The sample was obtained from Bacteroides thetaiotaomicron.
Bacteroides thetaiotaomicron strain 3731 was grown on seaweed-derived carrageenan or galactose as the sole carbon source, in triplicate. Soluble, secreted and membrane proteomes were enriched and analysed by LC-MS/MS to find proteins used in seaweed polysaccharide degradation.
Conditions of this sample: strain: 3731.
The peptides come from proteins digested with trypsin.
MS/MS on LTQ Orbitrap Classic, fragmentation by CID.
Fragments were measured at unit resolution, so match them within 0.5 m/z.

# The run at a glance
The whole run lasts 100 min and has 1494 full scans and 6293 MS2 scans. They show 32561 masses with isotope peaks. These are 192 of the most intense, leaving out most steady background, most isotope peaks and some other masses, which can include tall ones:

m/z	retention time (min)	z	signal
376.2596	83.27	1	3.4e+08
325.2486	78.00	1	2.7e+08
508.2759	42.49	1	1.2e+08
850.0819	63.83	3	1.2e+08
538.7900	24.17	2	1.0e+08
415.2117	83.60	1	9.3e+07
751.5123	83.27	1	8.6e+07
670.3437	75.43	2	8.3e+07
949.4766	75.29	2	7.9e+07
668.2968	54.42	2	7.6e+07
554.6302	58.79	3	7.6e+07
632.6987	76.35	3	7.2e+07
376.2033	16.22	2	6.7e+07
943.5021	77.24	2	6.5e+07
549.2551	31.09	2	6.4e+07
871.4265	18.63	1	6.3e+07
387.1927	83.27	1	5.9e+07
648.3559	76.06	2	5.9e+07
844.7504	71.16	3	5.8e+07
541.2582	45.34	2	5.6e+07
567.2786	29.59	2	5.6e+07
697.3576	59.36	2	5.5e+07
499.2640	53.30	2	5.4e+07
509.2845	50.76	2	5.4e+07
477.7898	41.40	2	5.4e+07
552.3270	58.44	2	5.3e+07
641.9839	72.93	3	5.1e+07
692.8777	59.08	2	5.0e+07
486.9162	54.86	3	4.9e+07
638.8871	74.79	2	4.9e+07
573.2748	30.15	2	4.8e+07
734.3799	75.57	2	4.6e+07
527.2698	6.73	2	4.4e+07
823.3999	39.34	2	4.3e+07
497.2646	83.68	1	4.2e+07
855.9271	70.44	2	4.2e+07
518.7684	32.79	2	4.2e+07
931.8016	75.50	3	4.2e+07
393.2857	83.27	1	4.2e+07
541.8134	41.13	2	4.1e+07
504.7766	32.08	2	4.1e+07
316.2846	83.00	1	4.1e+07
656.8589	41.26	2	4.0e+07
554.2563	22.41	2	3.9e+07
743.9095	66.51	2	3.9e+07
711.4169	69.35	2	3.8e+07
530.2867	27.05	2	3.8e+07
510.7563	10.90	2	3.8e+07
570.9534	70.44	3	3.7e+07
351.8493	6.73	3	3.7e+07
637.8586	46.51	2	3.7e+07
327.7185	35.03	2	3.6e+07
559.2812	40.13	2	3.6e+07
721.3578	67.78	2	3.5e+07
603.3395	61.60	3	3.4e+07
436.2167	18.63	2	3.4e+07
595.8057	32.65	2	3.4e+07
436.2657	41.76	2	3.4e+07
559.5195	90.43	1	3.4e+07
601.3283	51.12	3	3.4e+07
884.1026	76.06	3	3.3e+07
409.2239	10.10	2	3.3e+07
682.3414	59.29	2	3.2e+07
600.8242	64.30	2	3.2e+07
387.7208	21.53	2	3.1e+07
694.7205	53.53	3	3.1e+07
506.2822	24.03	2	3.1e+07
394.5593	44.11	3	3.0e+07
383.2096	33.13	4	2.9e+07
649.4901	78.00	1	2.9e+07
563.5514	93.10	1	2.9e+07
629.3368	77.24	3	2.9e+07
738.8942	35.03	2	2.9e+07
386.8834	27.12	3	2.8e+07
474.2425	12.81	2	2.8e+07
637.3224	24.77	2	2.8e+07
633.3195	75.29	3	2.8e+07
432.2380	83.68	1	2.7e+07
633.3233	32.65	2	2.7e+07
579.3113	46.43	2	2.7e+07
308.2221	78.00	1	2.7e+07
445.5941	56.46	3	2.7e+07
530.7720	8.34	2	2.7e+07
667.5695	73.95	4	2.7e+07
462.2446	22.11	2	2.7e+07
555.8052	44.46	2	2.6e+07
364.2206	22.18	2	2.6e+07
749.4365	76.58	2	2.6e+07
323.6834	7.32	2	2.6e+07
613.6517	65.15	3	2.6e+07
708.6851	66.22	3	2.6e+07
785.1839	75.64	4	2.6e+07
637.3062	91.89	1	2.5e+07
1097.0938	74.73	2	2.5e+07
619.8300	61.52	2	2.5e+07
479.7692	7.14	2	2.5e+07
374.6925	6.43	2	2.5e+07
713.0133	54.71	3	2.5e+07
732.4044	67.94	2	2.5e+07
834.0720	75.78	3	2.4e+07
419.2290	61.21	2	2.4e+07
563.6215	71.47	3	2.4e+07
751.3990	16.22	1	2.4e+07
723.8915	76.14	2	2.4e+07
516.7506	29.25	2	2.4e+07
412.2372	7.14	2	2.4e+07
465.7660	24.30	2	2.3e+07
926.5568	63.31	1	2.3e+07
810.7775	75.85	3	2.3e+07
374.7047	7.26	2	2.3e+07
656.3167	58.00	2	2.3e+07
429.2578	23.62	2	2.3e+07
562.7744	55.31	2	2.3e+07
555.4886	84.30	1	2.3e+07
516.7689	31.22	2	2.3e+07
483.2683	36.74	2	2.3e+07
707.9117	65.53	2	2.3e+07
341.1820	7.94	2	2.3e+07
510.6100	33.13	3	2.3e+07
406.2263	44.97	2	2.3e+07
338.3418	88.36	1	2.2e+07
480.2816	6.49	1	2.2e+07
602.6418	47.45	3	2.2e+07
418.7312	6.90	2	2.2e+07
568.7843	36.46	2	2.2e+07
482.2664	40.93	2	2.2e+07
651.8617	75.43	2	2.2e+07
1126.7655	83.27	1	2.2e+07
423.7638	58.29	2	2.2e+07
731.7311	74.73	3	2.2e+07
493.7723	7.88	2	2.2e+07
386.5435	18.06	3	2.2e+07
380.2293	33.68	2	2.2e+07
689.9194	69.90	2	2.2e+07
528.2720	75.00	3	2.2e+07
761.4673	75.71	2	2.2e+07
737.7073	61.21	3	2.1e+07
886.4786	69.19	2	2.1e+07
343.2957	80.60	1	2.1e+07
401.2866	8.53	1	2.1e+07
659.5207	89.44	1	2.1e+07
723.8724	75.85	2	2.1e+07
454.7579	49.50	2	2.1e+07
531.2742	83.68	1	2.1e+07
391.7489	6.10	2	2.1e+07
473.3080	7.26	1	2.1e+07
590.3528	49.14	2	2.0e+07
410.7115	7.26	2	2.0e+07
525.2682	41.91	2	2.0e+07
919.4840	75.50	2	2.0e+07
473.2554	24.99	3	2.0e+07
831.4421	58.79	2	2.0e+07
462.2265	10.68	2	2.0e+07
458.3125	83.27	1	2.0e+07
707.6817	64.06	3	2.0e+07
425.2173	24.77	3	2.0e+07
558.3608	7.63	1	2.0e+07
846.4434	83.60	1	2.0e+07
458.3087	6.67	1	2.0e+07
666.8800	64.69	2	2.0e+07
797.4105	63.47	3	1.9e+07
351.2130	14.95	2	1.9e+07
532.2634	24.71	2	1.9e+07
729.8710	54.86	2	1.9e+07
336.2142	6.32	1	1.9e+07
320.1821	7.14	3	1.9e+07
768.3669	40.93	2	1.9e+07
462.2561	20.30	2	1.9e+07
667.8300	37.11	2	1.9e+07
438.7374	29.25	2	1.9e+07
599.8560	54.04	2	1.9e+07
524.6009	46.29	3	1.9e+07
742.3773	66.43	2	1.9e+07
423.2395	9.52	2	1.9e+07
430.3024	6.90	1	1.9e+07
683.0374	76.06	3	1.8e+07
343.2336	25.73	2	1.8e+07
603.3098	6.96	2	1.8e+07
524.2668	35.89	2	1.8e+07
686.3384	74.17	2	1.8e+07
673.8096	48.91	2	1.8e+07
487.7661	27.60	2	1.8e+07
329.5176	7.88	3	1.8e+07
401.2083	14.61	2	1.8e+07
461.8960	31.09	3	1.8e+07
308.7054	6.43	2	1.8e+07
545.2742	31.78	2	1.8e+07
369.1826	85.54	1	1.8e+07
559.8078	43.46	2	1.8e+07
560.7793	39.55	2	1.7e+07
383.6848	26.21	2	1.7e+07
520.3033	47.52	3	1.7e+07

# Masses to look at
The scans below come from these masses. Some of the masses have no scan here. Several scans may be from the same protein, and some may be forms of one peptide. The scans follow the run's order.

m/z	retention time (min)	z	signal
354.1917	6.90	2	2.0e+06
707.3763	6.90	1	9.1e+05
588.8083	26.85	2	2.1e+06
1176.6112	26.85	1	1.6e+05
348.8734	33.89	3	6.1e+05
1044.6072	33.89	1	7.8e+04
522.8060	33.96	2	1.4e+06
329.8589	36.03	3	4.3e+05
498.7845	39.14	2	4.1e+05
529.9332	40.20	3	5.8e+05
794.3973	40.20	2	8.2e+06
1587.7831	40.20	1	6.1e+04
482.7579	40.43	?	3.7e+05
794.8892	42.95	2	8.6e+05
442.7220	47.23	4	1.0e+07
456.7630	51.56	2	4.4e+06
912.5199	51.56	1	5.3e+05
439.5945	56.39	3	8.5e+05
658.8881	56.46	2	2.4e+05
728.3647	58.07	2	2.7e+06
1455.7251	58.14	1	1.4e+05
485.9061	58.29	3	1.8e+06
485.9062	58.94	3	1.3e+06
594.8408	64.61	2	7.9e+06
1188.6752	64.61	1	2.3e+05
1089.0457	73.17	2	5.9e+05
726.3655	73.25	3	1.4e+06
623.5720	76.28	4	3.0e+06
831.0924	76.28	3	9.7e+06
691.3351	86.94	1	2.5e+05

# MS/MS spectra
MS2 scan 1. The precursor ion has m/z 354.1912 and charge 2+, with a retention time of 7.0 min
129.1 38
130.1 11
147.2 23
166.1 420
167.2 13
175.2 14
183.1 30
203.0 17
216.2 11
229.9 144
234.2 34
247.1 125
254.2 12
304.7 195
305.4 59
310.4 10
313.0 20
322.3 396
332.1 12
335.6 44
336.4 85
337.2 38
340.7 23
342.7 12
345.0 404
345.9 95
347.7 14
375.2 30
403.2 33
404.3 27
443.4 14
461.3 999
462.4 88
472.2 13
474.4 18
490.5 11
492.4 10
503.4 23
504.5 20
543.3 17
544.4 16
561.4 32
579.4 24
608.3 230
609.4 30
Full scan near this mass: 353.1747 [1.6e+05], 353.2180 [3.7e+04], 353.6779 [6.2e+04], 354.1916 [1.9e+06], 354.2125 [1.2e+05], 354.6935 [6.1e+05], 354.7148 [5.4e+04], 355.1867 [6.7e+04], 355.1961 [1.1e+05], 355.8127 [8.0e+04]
Peptide: VM(+15.99)GVASK - very strong
Fragment annotation:
129.1	y1-H2O
147.2	y1
234.2	y2
247.1	b2
304.7	y6++
345.0	precursor-H2O++
403.2	b4
461.3	y5
462.4	y5 isotope
561.4	b6
608.3	y6
609.4	y6 isotope

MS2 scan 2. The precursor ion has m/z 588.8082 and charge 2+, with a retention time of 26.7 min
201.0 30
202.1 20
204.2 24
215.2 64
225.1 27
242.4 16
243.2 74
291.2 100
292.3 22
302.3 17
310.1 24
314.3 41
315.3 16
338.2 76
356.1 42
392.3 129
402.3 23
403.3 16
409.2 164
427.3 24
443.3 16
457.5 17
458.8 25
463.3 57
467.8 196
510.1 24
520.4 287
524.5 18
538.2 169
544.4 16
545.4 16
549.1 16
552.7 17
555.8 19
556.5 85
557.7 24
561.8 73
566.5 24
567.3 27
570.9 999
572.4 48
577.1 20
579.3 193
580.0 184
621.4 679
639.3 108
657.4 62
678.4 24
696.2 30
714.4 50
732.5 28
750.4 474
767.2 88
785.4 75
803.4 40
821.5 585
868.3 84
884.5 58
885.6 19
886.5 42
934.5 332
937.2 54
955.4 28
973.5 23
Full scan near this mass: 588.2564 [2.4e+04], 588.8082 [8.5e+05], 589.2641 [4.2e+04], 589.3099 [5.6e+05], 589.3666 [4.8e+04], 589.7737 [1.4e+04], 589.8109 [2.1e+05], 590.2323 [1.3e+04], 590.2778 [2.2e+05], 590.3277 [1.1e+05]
Peptide: EIIAETGATSGK - very strong
Fragment annotation:
204.2	y2
215.2	a2
225.1	b2-H2O
243.2	b2
291.2	y3
356.1	b3
392.3	y4
409.2	b4-H2O
427.3	b4
463.3	y5
467.8	y10++
520.4	y6
538.2	b5-H2O
556.5	b5
621.4	y7
639.3	b6-H2O
657.4	b6
714.4	b7
750.4	y8
785.4	b8
803.4	y9-H2O
821.5	y9
886.5	b9
934.5	y10
973.5	b10

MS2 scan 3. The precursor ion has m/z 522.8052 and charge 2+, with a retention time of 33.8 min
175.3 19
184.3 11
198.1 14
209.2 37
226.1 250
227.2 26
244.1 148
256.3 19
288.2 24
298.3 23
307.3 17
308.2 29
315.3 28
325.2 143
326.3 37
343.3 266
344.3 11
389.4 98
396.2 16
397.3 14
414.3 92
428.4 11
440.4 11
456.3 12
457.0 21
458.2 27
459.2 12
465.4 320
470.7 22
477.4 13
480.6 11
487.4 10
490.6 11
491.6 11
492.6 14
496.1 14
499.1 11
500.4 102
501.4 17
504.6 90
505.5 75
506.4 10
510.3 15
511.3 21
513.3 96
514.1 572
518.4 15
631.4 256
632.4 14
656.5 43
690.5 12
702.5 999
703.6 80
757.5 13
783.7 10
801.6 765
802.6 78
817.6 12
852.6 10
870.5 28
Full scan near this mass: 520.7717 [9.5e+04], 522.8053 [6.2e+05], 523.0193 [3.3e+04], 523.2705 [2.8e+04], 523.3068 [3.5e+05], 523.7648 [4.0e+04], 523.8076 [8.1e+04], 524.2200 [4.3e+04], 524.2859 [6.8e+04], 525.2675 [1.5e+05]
Peptide: DKVALETLR - very strong
Fragment annotation:
226.1	b2-H2O
244.1	b2
288.2	y2
315.3	a3
325.2	b3-H2O
343.3	b3
389.4	y3
414.3	b4
465.4	y8++
500.4	y4-H2O
501.4	y4-H2O isotope
514.1	precursor-H2O++
631.4	y5
632.4	y5 isotope
656.5	b6
702.5	y6
703.6	y6 isotope
801.6	y7
802.6	y7 isotope
870.5	b8

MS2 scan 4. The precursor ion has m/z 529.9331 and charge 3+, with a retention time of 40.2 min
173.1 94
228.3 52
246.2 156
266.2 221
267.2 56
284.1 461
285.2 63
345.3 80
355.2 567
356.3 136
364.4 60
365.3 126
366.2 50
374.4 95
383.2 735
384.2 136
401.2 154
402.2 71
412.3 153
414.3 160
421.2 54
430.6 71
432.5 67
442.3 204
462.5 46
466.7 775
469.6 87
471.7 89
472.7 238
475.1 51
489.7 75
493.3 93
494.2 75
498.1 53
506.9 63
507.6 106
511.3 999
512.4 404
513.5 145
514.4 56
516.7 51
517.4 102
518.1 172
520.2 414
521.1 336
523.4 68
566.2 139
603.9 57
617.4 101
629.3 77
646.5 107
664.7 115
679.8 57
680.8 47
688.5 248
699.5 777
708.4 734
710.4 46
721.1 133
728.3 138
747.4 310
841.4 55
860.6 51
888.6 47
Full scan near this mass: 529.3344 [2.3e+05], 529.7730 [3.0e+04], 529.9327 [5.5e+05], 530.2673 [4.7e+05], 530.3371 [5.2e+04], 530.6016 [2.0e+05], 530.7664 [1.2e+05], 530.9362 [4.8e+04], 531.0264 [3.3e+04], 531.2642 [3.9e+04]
Peptide: TAPGANDTLTDEAALK - strong
Fragment annotation:
173.1	b2
266.2	y5++
374.4	y7++
412.3	b9-H2O++
421.2	b9++
471.7	b10++
520.2	b11-H2O++
646.5	y6
664.7	b14++
708.4	y14++
710.4	b8-H2O
728.3	b8
747.4	y7
841.4	b9
860.6	y8

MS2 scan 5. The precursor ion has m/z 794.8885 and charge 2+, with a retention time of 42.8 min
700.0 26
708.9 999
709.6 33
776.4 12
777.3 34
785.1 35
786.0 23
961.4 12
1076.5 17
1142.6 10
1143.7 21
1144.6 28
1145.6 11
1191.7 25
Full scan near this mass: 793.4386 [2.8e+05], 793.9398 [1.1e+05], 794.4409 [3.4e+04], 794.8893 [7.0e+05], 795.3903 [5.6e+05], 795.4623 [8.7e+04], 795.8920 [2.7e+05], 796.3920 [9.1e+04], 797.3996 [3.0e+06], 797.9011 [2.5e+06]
Peptide: TAPGAN(+0.98)DTLTDEAALK - strong
Fragment annotation:
700.0	y14-H2O++
708.9	y14++
1191.7	y11

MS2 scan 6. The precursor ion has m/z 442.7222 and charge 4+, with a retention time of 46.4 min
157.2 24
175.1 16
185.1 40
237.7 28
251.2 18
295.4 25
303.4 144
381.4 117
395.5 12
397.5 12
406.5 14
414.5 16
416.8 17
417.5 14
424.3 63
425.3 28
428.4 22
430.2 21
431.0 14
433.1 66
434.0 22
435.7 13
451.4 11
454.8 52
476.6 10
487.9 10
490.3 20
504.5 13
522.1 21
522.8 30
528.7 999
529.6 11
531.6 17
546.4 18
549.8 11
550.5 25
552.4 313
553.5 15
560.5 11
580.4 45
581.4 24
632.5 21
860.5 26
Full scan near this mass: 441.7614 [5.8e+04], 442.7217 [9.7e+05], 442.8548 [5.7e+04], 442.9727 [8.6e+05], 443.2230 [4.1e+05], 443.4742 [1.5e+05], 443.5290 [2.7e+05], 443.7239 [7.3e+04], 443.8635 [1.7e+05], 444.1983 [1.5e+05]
Peptide: unassigned

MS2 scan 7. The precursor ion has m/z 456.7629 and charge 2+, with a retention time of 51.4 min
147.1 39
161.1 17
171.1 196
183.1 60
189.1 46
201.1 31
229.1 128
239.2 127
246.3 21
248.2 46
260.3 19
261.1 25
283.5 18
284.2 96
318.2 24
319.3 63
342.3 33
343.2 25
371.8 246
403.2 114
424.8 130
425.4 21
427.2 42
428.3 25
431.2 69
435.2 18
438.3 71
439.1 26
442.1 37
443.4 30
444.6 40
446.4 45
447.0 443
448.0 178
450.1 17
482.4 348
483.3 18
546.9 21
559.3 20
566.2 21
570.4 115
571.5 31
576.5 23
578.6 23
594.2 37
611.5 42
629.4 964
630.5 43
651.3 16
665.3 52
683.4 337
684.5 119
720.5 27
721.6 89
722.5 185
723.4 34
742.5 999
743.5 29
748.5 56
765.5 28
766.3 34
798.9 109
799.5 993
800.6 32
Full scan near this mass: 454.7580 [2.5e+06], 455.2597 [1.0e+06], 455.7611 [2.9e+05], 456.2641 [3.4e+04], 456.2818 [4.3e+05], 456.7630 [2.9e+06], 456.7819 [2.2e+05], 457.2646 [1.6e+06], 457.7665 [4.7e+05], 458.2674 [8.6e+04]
Peptide: IGLFYATK - very strong
Fragment annotation:
147.1	y1
171.1	b2
248.2	y2
284.2	b3
319.3	y3
371.8	y6++
482.4	y4
483.3	y4 isotope
629.4	y5
630.5	y5 isotope
665.3	b6
742.5	y6
743.5	y6 isotope
748.5	b7-H2O
799.5	y7
800.6	y7 isotope

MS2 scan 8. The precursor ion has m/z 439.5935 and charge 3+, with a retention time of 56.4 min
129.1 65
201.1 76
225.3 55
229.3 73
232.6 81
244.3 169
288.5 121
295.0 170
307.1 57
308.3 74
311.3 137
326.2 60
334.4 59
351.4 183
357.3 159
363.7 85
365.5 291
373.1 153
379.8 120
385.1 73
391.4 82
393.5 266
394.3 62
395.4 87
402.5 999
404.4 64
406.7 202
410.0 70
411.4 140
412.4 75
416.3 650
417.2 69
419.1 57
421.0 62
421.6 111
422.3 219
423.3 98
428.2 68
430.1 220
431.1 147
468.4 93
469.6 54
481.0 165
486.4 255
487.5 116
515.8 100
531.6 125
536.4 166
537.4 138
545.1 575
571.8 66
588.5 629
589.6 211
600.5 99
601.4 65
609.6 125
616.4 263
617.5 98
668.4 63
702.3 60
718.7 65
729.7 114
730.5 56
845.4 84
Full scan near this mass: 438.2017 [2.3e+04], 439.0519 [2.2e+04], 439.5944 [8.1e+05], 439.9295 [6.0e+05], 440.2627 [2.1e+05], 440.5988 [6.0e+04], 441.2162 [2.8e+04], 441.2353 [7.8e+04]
Peptide: KVAIFGLGDQIR - very strong
Fragment annotation:
288.5	y2
295.0	y5++
351.4	y6++
365.5	b7++
379.8	y7++
395.4	b4-NH3
416.3	y3
417.2	y3 isotope
515.8	b10++
545.1	y10++
588.5	y5
589.6	y5 isotope
616.4	b6
617.5	b6 isotope
729.7	b7

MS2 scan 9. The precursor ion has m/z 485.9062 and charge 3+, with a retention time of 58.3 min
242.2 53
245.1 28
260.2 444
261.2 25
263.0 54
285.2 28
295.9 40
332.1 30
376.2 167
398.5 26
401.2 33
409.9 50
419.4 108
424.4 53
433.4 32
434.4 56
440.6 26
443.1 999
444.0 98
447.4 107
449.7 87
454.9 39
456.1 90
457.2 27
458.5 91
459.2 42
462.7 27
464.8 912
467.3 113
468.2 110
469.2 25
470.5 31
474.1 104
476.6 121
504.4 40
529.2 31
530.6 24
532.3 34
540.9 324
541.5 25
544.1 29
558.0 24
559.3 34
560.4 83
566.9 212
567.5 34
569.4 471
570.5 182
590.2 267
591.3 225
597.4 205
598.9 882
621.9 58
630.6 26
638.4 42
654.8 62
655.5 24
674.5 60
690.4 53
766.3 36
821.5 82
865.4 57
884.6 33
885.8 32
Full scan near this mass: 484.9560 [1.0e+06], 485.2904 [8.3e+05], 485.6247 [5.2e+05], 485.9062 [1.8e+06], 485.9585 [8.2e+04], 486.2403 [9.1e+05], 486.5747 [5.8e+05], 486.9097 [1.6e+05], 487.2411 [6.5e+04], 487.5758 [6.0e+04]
Peptide: M(+15.99)DLFDKVSEDIK - very strong
Fragment annotation:
260.2	y2
263.0	b2
376.2	b3
409.9	y7++
467.3	y8++
476.6	b8++
504.4	y4
540.9	y9++
597.4	y10++
598.9	b10++
638.4	b5
690.4	y6
766.3	b6
865.4	b7

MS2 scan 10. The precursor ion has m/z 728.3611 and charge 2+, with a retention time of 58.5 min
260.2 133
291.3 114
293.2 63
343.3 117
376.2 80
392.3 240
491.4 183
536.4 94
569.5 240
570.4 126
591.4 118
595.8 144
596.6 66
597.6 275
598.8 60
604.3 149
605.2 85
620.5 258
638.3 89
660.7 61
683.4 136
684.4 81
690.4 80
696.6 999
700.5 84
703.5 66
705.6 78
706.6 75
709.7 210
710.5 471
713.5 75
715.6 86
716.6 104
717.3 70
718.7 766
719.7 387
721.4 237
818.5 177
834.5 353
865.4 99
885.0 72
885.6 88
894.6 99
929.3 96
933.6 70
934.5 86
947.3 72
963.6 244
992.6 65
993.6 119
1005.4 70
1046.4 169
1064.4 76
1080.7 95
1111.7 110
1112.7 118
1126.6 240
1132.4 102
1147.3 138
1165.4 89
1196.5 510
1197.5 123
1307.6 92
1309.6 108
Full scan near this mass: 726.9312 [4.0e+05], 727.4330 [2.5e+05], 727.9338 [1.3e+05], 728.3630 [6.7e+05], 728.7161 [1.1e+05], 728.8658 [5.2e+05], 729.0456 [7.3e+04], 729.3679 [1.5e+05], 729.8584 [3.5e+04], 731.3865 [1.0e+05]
The same neutral mass as scan 9, at another charge and at about the same time. Shared peaks include that scan's b3, b5, b7, y2, y6 and y10++.
Peptide: M(+15.99)DLFDKVSEDIK - strong
Fragment annotation:
260.2	y2
376.2	b3
591.4	y5
597.6	y10++
638.3	b5
690.4	y6
818.5	y7
865.4	b7
933.6	y8
934.5	b8-H2O
1064.4	b9-NH3
1080.7	y9
1196.5	b10
1197.5	b10 isotope
1309.6	b11

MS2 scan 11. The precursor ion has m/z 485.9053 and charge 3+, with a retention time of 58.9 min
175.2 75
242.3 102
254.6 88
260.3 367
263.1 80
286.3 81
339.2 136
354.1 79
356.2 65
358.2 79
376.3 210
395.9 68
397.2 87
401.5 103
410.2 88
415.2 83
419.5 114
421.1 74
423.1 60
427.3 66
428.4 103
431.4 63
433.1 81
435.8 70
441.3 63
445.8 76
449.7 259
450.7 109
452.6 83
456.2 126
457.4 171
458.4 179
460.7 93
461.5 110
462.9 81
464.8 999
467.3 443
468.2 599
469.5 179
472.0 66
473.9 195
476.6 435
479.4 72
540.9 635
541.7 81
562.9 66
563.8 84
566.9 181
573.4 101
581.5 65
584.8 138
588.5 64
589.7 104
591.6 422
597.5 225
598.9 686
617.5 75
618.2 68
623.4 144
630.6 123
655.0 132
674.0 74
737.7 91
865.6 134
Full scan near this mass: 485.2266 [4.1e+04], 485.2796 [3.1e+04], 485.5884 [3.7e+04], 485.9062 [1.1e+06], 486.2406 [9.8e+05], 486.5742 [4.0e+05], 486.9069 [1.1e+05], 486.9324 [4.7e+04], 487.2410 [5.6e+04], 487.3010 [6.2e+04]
The same precursor as scan 9. The peaks in common include that scan's b7, b8++, b10++, y2, y7++, y8++, y9++ and y10++.
Peptide: M(+15.99)DLFDKVSEDIK - very strong
Fragment annotation:
242.3	y2-H2O
260.3	y2
263.1	b2
376.3	b3
410.2	y7++
467.3	y8++
476.6	b8++
540.9	y9++
573.4	y5-H2O
588.5	y10-H2O++
591.6	y5
597.5	y10++
598.9	b10++
655.0	y11++
865.6	b7

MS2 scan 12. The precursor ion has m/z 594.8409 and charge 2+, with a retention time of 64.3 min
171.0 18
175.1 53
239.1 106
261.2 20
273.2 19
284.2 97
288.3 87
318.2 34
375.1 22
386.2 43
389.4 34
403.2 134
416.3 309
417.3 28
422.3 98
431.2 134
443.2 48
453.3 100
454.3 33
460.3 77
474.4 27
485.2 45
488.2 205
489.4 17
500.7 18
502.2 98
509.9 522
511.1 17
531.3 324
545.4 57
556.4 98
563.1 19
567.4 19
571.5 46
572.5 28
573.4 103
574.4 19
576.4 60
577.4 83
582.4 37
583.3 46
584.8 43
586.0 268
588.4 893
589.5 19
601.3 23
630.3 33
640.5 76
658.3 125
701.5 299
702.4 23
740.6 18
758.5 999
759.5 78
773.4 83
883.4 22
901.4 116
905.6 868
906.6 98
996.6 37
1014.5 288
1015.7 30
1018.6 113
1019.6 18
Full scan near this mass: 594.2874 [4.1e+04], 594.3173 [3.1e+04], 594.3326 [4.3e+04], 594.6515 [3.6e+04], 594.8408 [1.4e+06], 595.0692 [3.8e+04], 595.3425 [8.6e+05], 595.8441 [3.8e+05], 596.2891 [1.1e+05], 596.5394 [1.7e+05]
Relative to scan 8, the neutral mass is about 128.09 Da lighter. The peaks in common include that scan's y2, y3, y5 and y10++. Shifted by that mass: that scan's b6 to 488.2 (b5 here), b7 to 601.3 (b6 here).
Peptide: VAIFGLGDQIR - very strong
Fragment annotation:
175.1	y1
284.2	b3
288.3	y2
403.2	a4
416.3	y3
417.3	y3 isotope
431.2	b4
453.3	y8++
460.3	a5
488.2	b5
509.9	y9++
531.3	y4
545.4	y10++
573.4	a6
583.3	b6-H2O
586.0	precursor-H2O++
588.4	y5
589.5	y5 isotope
601.3	b6
640.5	b7-H2O
658.3	b7
701.5	y6
702.4	y6 isotope
758.5	y7
759.5	y7 isotope
773.4	b8
883.4	b9-H2O
901.4	b9
905.6	y8
906.6	y8 isotope
996.6	b10-H2O
1014.5	b10
1015.7	b10 isotope
1018.6	y9
1019.6	y9 isotope

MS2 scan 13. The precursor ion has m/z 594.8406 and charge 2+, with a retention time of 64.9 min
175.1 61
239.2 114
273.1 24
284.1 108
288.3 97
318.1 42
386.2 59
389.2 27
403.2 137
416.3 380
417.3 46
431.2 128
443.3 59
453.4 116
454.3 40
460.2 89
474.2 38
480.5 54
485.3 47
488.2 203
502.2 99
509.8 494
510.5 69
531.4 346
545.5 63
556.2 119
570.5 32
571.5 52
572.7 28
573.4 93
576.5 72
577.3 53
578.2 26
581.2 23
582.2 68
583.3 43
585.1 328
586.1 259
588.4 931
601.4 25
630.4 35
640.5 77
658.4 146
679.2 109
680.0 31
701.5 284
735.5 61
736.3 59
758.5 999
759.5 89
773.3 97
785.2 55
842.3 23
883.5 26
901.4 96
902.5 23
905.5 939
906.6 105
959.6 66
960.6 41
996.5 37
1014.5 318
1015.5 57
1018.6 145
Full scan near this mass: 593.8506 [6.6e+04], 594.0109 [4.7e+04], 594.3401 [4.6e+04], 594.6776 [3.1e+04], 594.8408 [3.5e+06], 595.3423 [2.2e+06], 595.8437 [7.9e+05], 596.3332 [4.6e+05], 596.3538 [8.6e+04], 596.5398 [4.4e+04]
Same precursor as scan 12. Shared peaks include that scan's y5, y6, y7, y8, y8++, y9, y9++ and y10++.
Peptide: VAIFGLGDQIR - very strong
Fragment annotation:
175.1	y1
284.1	b3
288.3	y2
403.2	a4
416.3	y3
417.3	y3 isotope
431.2	b4
453.4	y8++
488.2	b5
509.8	y9++
531.4	y4
545.5	y10++
570.5	y5-H2O
573.4	a6
588.4	y5
601.4	b6
630.4	a7
640.5	b7-H2O
658.4	b7
701.5	y6
758.5	y7
759.5	y7 isotope
773.3	b8
883.5	b9-H2O
901.4	b9
902.5	b9 isotope
905.5	y8
906.6	y8 isotope
996.5	b10-H2O
1014.5	b10
1015.5	b10 isotope
1018.6	y9

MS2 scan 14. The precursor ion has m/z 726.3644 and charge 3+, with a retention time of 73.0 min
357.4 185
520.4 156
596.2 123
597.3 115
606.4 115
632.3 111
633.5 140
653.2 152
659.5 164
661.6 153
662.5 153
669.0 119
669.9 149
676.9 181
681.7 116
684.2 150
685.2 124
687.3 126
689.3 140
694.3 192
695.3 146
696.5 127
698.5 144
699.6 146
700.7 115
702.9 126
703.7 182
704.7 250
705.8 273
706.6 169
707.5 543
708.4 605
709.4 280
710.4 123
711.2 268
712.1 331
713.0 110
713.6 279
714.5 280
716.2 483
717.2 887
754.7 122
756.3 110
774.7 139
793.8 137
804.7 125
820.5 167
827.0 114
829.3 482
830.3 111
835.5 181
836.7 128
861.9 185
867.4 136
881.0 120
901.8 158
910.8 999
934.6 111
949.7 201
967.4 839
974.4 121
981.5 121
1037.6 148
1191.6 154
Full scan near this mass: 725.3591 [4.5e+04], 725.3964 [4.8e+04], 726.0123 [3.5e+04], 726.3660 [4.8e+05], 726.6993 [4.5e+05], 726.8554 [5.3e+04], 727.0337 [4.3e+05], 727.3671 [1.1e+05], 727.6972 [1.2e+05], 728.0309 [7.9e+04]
Peptide: QDLADGELAQVAVM(+15.99)EAYLPK - strong
Fragment annotation:
357.4	y3 or b3
520.4	y4
606.4	b12++
711.2	b7-H2O
829.3	b16++
867.4	y7
910.8	b17++ or y17++
967.4	b18++ or y18++
1037.6	y9

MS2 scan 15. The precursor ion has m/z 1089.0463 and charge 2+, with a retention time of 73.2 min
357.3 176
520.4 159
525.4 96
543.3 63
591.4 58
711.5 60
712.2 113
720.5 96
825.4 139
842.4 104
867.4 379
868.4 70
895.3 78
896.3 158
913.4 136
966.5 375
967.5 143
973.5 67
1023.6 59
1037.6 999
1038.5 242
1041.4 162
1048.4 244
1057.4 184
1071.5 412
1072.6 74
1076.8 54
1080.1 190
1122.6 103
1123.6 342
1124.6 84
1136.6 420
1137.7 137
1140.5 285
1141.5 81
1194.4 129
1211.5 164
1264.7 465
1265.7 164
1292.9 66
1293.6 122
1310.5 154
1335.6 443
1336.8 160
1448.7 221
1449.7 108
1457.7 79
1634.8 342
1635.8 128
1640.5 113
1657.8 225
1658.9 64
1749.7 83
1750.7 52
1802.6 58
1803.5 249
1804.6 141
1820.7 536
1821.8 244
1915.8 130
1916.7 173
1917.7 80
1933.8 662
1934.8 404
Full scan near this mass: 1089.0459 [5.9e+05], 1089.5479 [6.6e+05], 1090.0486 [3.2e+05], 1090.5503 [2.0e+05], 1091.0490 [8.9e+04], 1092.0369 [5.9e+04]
The same neutral mass as scan 14, at another charge and at about the same time. Shared peaks include scan 14's y4, y7 and y9.
Peptide: QDLADGELAQVAVM(+15.99)EAYLPK - strong
Fragment annotation:
357.3	y3
520.4	y4
543.3	b5
591.4	y5
711.5	b7-H2O
712.2	b7-NH3
720.5	y6
825.4	b8-NH3
842.4	b8
867.4	y7
868.4	y7 isotope
895.3	b9-H2O
896.3	b9-NH3
913.4	b9
966.5	y8
1023.6	b10-H2O
1037.6	y9
1038.5	y9 isotope
1041.4	b10
1080.1	precursor-H2O++
1122.6	b11-H2O
1123.6	b11-NH3
1124.6	b11-NH3 isotope
1136.6	y10
1137.7	y10 isotope
1140.5	b11
1141.5	b11 isotope
1211.5	b12
1264.7	y11
1265.7	y11 isotope
1293.6	b13-NH3
1310.5	b13
1335.6	y12
1336.8	y12 isotope
1448.7	y13
1449.7	y13 isotope
1457.7	b14
1634.8	y15
1635.8	y15 isotope
1657.8	b16
1658.9	b16 isotope
1749.7	y16
1750.7	y16 isotope
1820.7	y17 or b17
1933.8	y18 or b18

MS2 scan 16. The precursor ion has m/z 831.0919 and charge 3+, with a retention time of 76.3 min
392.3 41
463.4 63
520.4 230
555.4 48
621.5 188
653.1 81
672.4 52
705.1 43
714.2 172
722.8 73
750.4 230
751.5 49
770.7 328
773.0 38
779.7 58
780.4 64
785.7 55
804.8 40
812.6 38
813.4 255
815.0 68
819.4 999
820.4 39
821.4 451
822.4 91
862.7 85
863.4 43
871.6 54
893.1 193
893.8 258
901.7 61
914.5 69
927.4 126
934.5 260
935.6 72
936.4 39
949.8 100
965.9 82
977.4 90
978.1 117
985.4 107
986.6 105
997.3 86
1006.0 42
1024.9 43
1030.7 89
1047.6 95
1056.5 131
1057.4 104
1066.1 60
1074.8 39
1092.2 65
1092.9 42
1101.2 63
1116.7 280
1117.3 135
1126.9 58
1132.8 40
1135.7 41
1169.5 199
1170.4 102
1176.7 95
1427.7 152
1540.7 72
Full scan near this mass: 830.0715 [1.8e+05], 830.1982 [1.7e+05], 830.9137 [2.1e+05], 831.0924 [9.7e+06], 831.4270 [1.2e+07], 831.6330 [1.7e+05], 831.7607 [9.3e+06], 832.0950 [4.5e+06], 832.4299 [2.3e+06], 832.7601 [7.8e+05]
Against scan 2, the neutral mass is about 1314.65 Da heavier. Recurring here: scan 2's y4, y5, y6, y7, y8, y9 and y10.
Peptide: QMTAEELEAALKEIIAETGATSGK - very strong
Fragment annotation:
392.3	y4
463.4	y5
520.4	y6
621.5	y7
653.1	y13++
672.4	b6-H2O
722.8	b13++
750.4	y8
751.5	y8 isotope
770.7	b14-H2O++
779.7	b14++
780.4	y16++
821.4	y9
822.4	y9 isotope
862.7	b16-H2O++
871.6	b16++
901.7	y18++
934.5	y10
935.6	y10 isotope
965.9	y19++
977.4	b18-H2O++
985.4	b9-H2O
1006.0	b19-H2O++
1030.7	y20++
1047.6	y11
1056.5	b10-H2O
1057.4	b10-H2O isotope
1066.1	y21++
1092.2	b21-H2O++
1101.2	b21++
1116.7	y22++
1135.7	b22-H2O++
1169.5	b11-H2O
1170.4	b11-H2O isotope
1176.7	y12
1427.7	b13-NH3

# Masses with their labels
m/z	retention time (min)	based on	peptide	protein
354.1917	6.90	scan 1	VM(+15.99)GVASK	GatB/YqeY domain-containing protein (A0A7J5JL59)
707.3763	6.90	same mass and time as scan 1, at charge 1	VM(+15.99)GVASK	GatB/YqeY domain-containing protein (A0A7J5JL59)
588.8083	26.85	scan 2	EIIAETGATSGK	GatB/YqeY domain-containing protein (A0A7J5JL59)
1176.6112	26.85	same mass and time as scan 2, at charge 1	EIIAETGATSGK	GatB/YqeY domain-containing protein (A0A7J5JL59)
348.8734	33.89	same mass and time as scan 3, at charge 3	DKVALETLR	GatB/YqeY domain-containing protein (A0A7J5JL59)
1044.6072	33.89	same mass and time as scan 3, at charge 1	DKVALETLR	GatB/YqeY domain-containing protein (A0A7J5JL59)
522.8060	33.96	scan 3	DKVALETLR	GatB/YqeY domain-containing protein (A0A7J5JL59)
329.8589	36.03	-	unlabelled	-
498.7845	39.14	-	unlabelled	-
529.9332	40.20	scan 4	TAPGANDTLTDEAALK	GatB/YqeY domain-containing protein (A0A7J5JL59)
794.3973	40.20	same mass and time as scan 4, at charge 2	TAPGANDTLTDEAALK	GatB/YqeY domain-containing protein (A0A7J5JL59)
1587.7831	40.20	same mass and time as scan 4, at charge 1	TAPGANDTLTDEAALK	GatB/YqeY domain-containing protein (A0A7J5JL59)
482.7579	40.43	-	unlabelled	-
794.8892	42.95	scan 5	TAPGAN(+0.98)DTLTDEAALK	GatB/YqeY domain-containing protein (A0A7J5JL59)
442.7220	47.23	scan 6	unlabelled	-
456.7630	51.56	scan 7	IGLFYATK	isiB
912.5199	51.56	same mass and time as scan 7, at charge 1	IGLFYATK	isiB
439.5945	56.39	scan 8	KVAIFGLGDQIR	isiB
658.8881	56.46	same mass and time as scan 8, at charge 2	KVAIFGLGDQIR	isiB
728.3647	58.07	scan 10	M(+15.99)DLFDKVSEDIK	GatB/YqeY domain-containing protein (A0A7J5JL59)
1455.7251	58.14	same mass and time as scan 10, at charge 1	M(+15.99)DLFDKVSEDIK	GatB/YqeY domain-containing protein (A0A7J5JL59)
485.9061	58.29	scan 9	M(+15.99)DLFDKVSEDIK	GatB/YqeY domain-containing protein (A0A7J5JL59)
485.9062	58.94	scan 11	M(+15.99)DLFDKVSEDIK	GatB/YqeY domain-containing protein (A0A7J5JL59)
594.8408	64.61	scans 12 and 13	VAIFGLGDQIR	isiB
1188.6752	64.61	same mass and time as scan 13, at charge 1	VAIFGLGDQIR	isiB
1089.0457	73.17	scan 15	QDLADGELAQVAVM(+15.99)EAYLPK	GatB/YqeY domain-containing protein (A0A7J5JL59)
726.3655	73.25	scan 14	QDLADGELAQVAVM(+15.99)EAYLPK	GatB/YqeY domain-containing protein (A0A7J5JL59)
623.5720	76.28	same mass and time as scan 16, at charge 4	QMTAEELEAALKEIIAETGATSGK	GatB/YqeY domain-containing protein (A0A7J5JL59)
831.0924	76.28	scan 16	QMTAEELEAALKEIIAETGATSGK	GatB/YqeY domain-containing protein (A0A7J5JL59)
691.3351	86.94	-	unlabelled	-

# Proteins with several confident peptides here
- Scans 1, 2, 3, 4, 5, 9, 10, 11, 14, 15 and 16: 7 peptides of GatB/YqeY domain-containing protein (GAN75_21220, A0A7J5JL59). These scans cover residues 1-12, 19-27, 38-53, 75-118 and 123-129 of its 149 residues.
- Scans 7, 8, 12 and 13: 3 peptides of Flavodoxin (isiB, A0A0P0FRF3). These scans cover residues 4-11 and 82-93 of its 171 residues.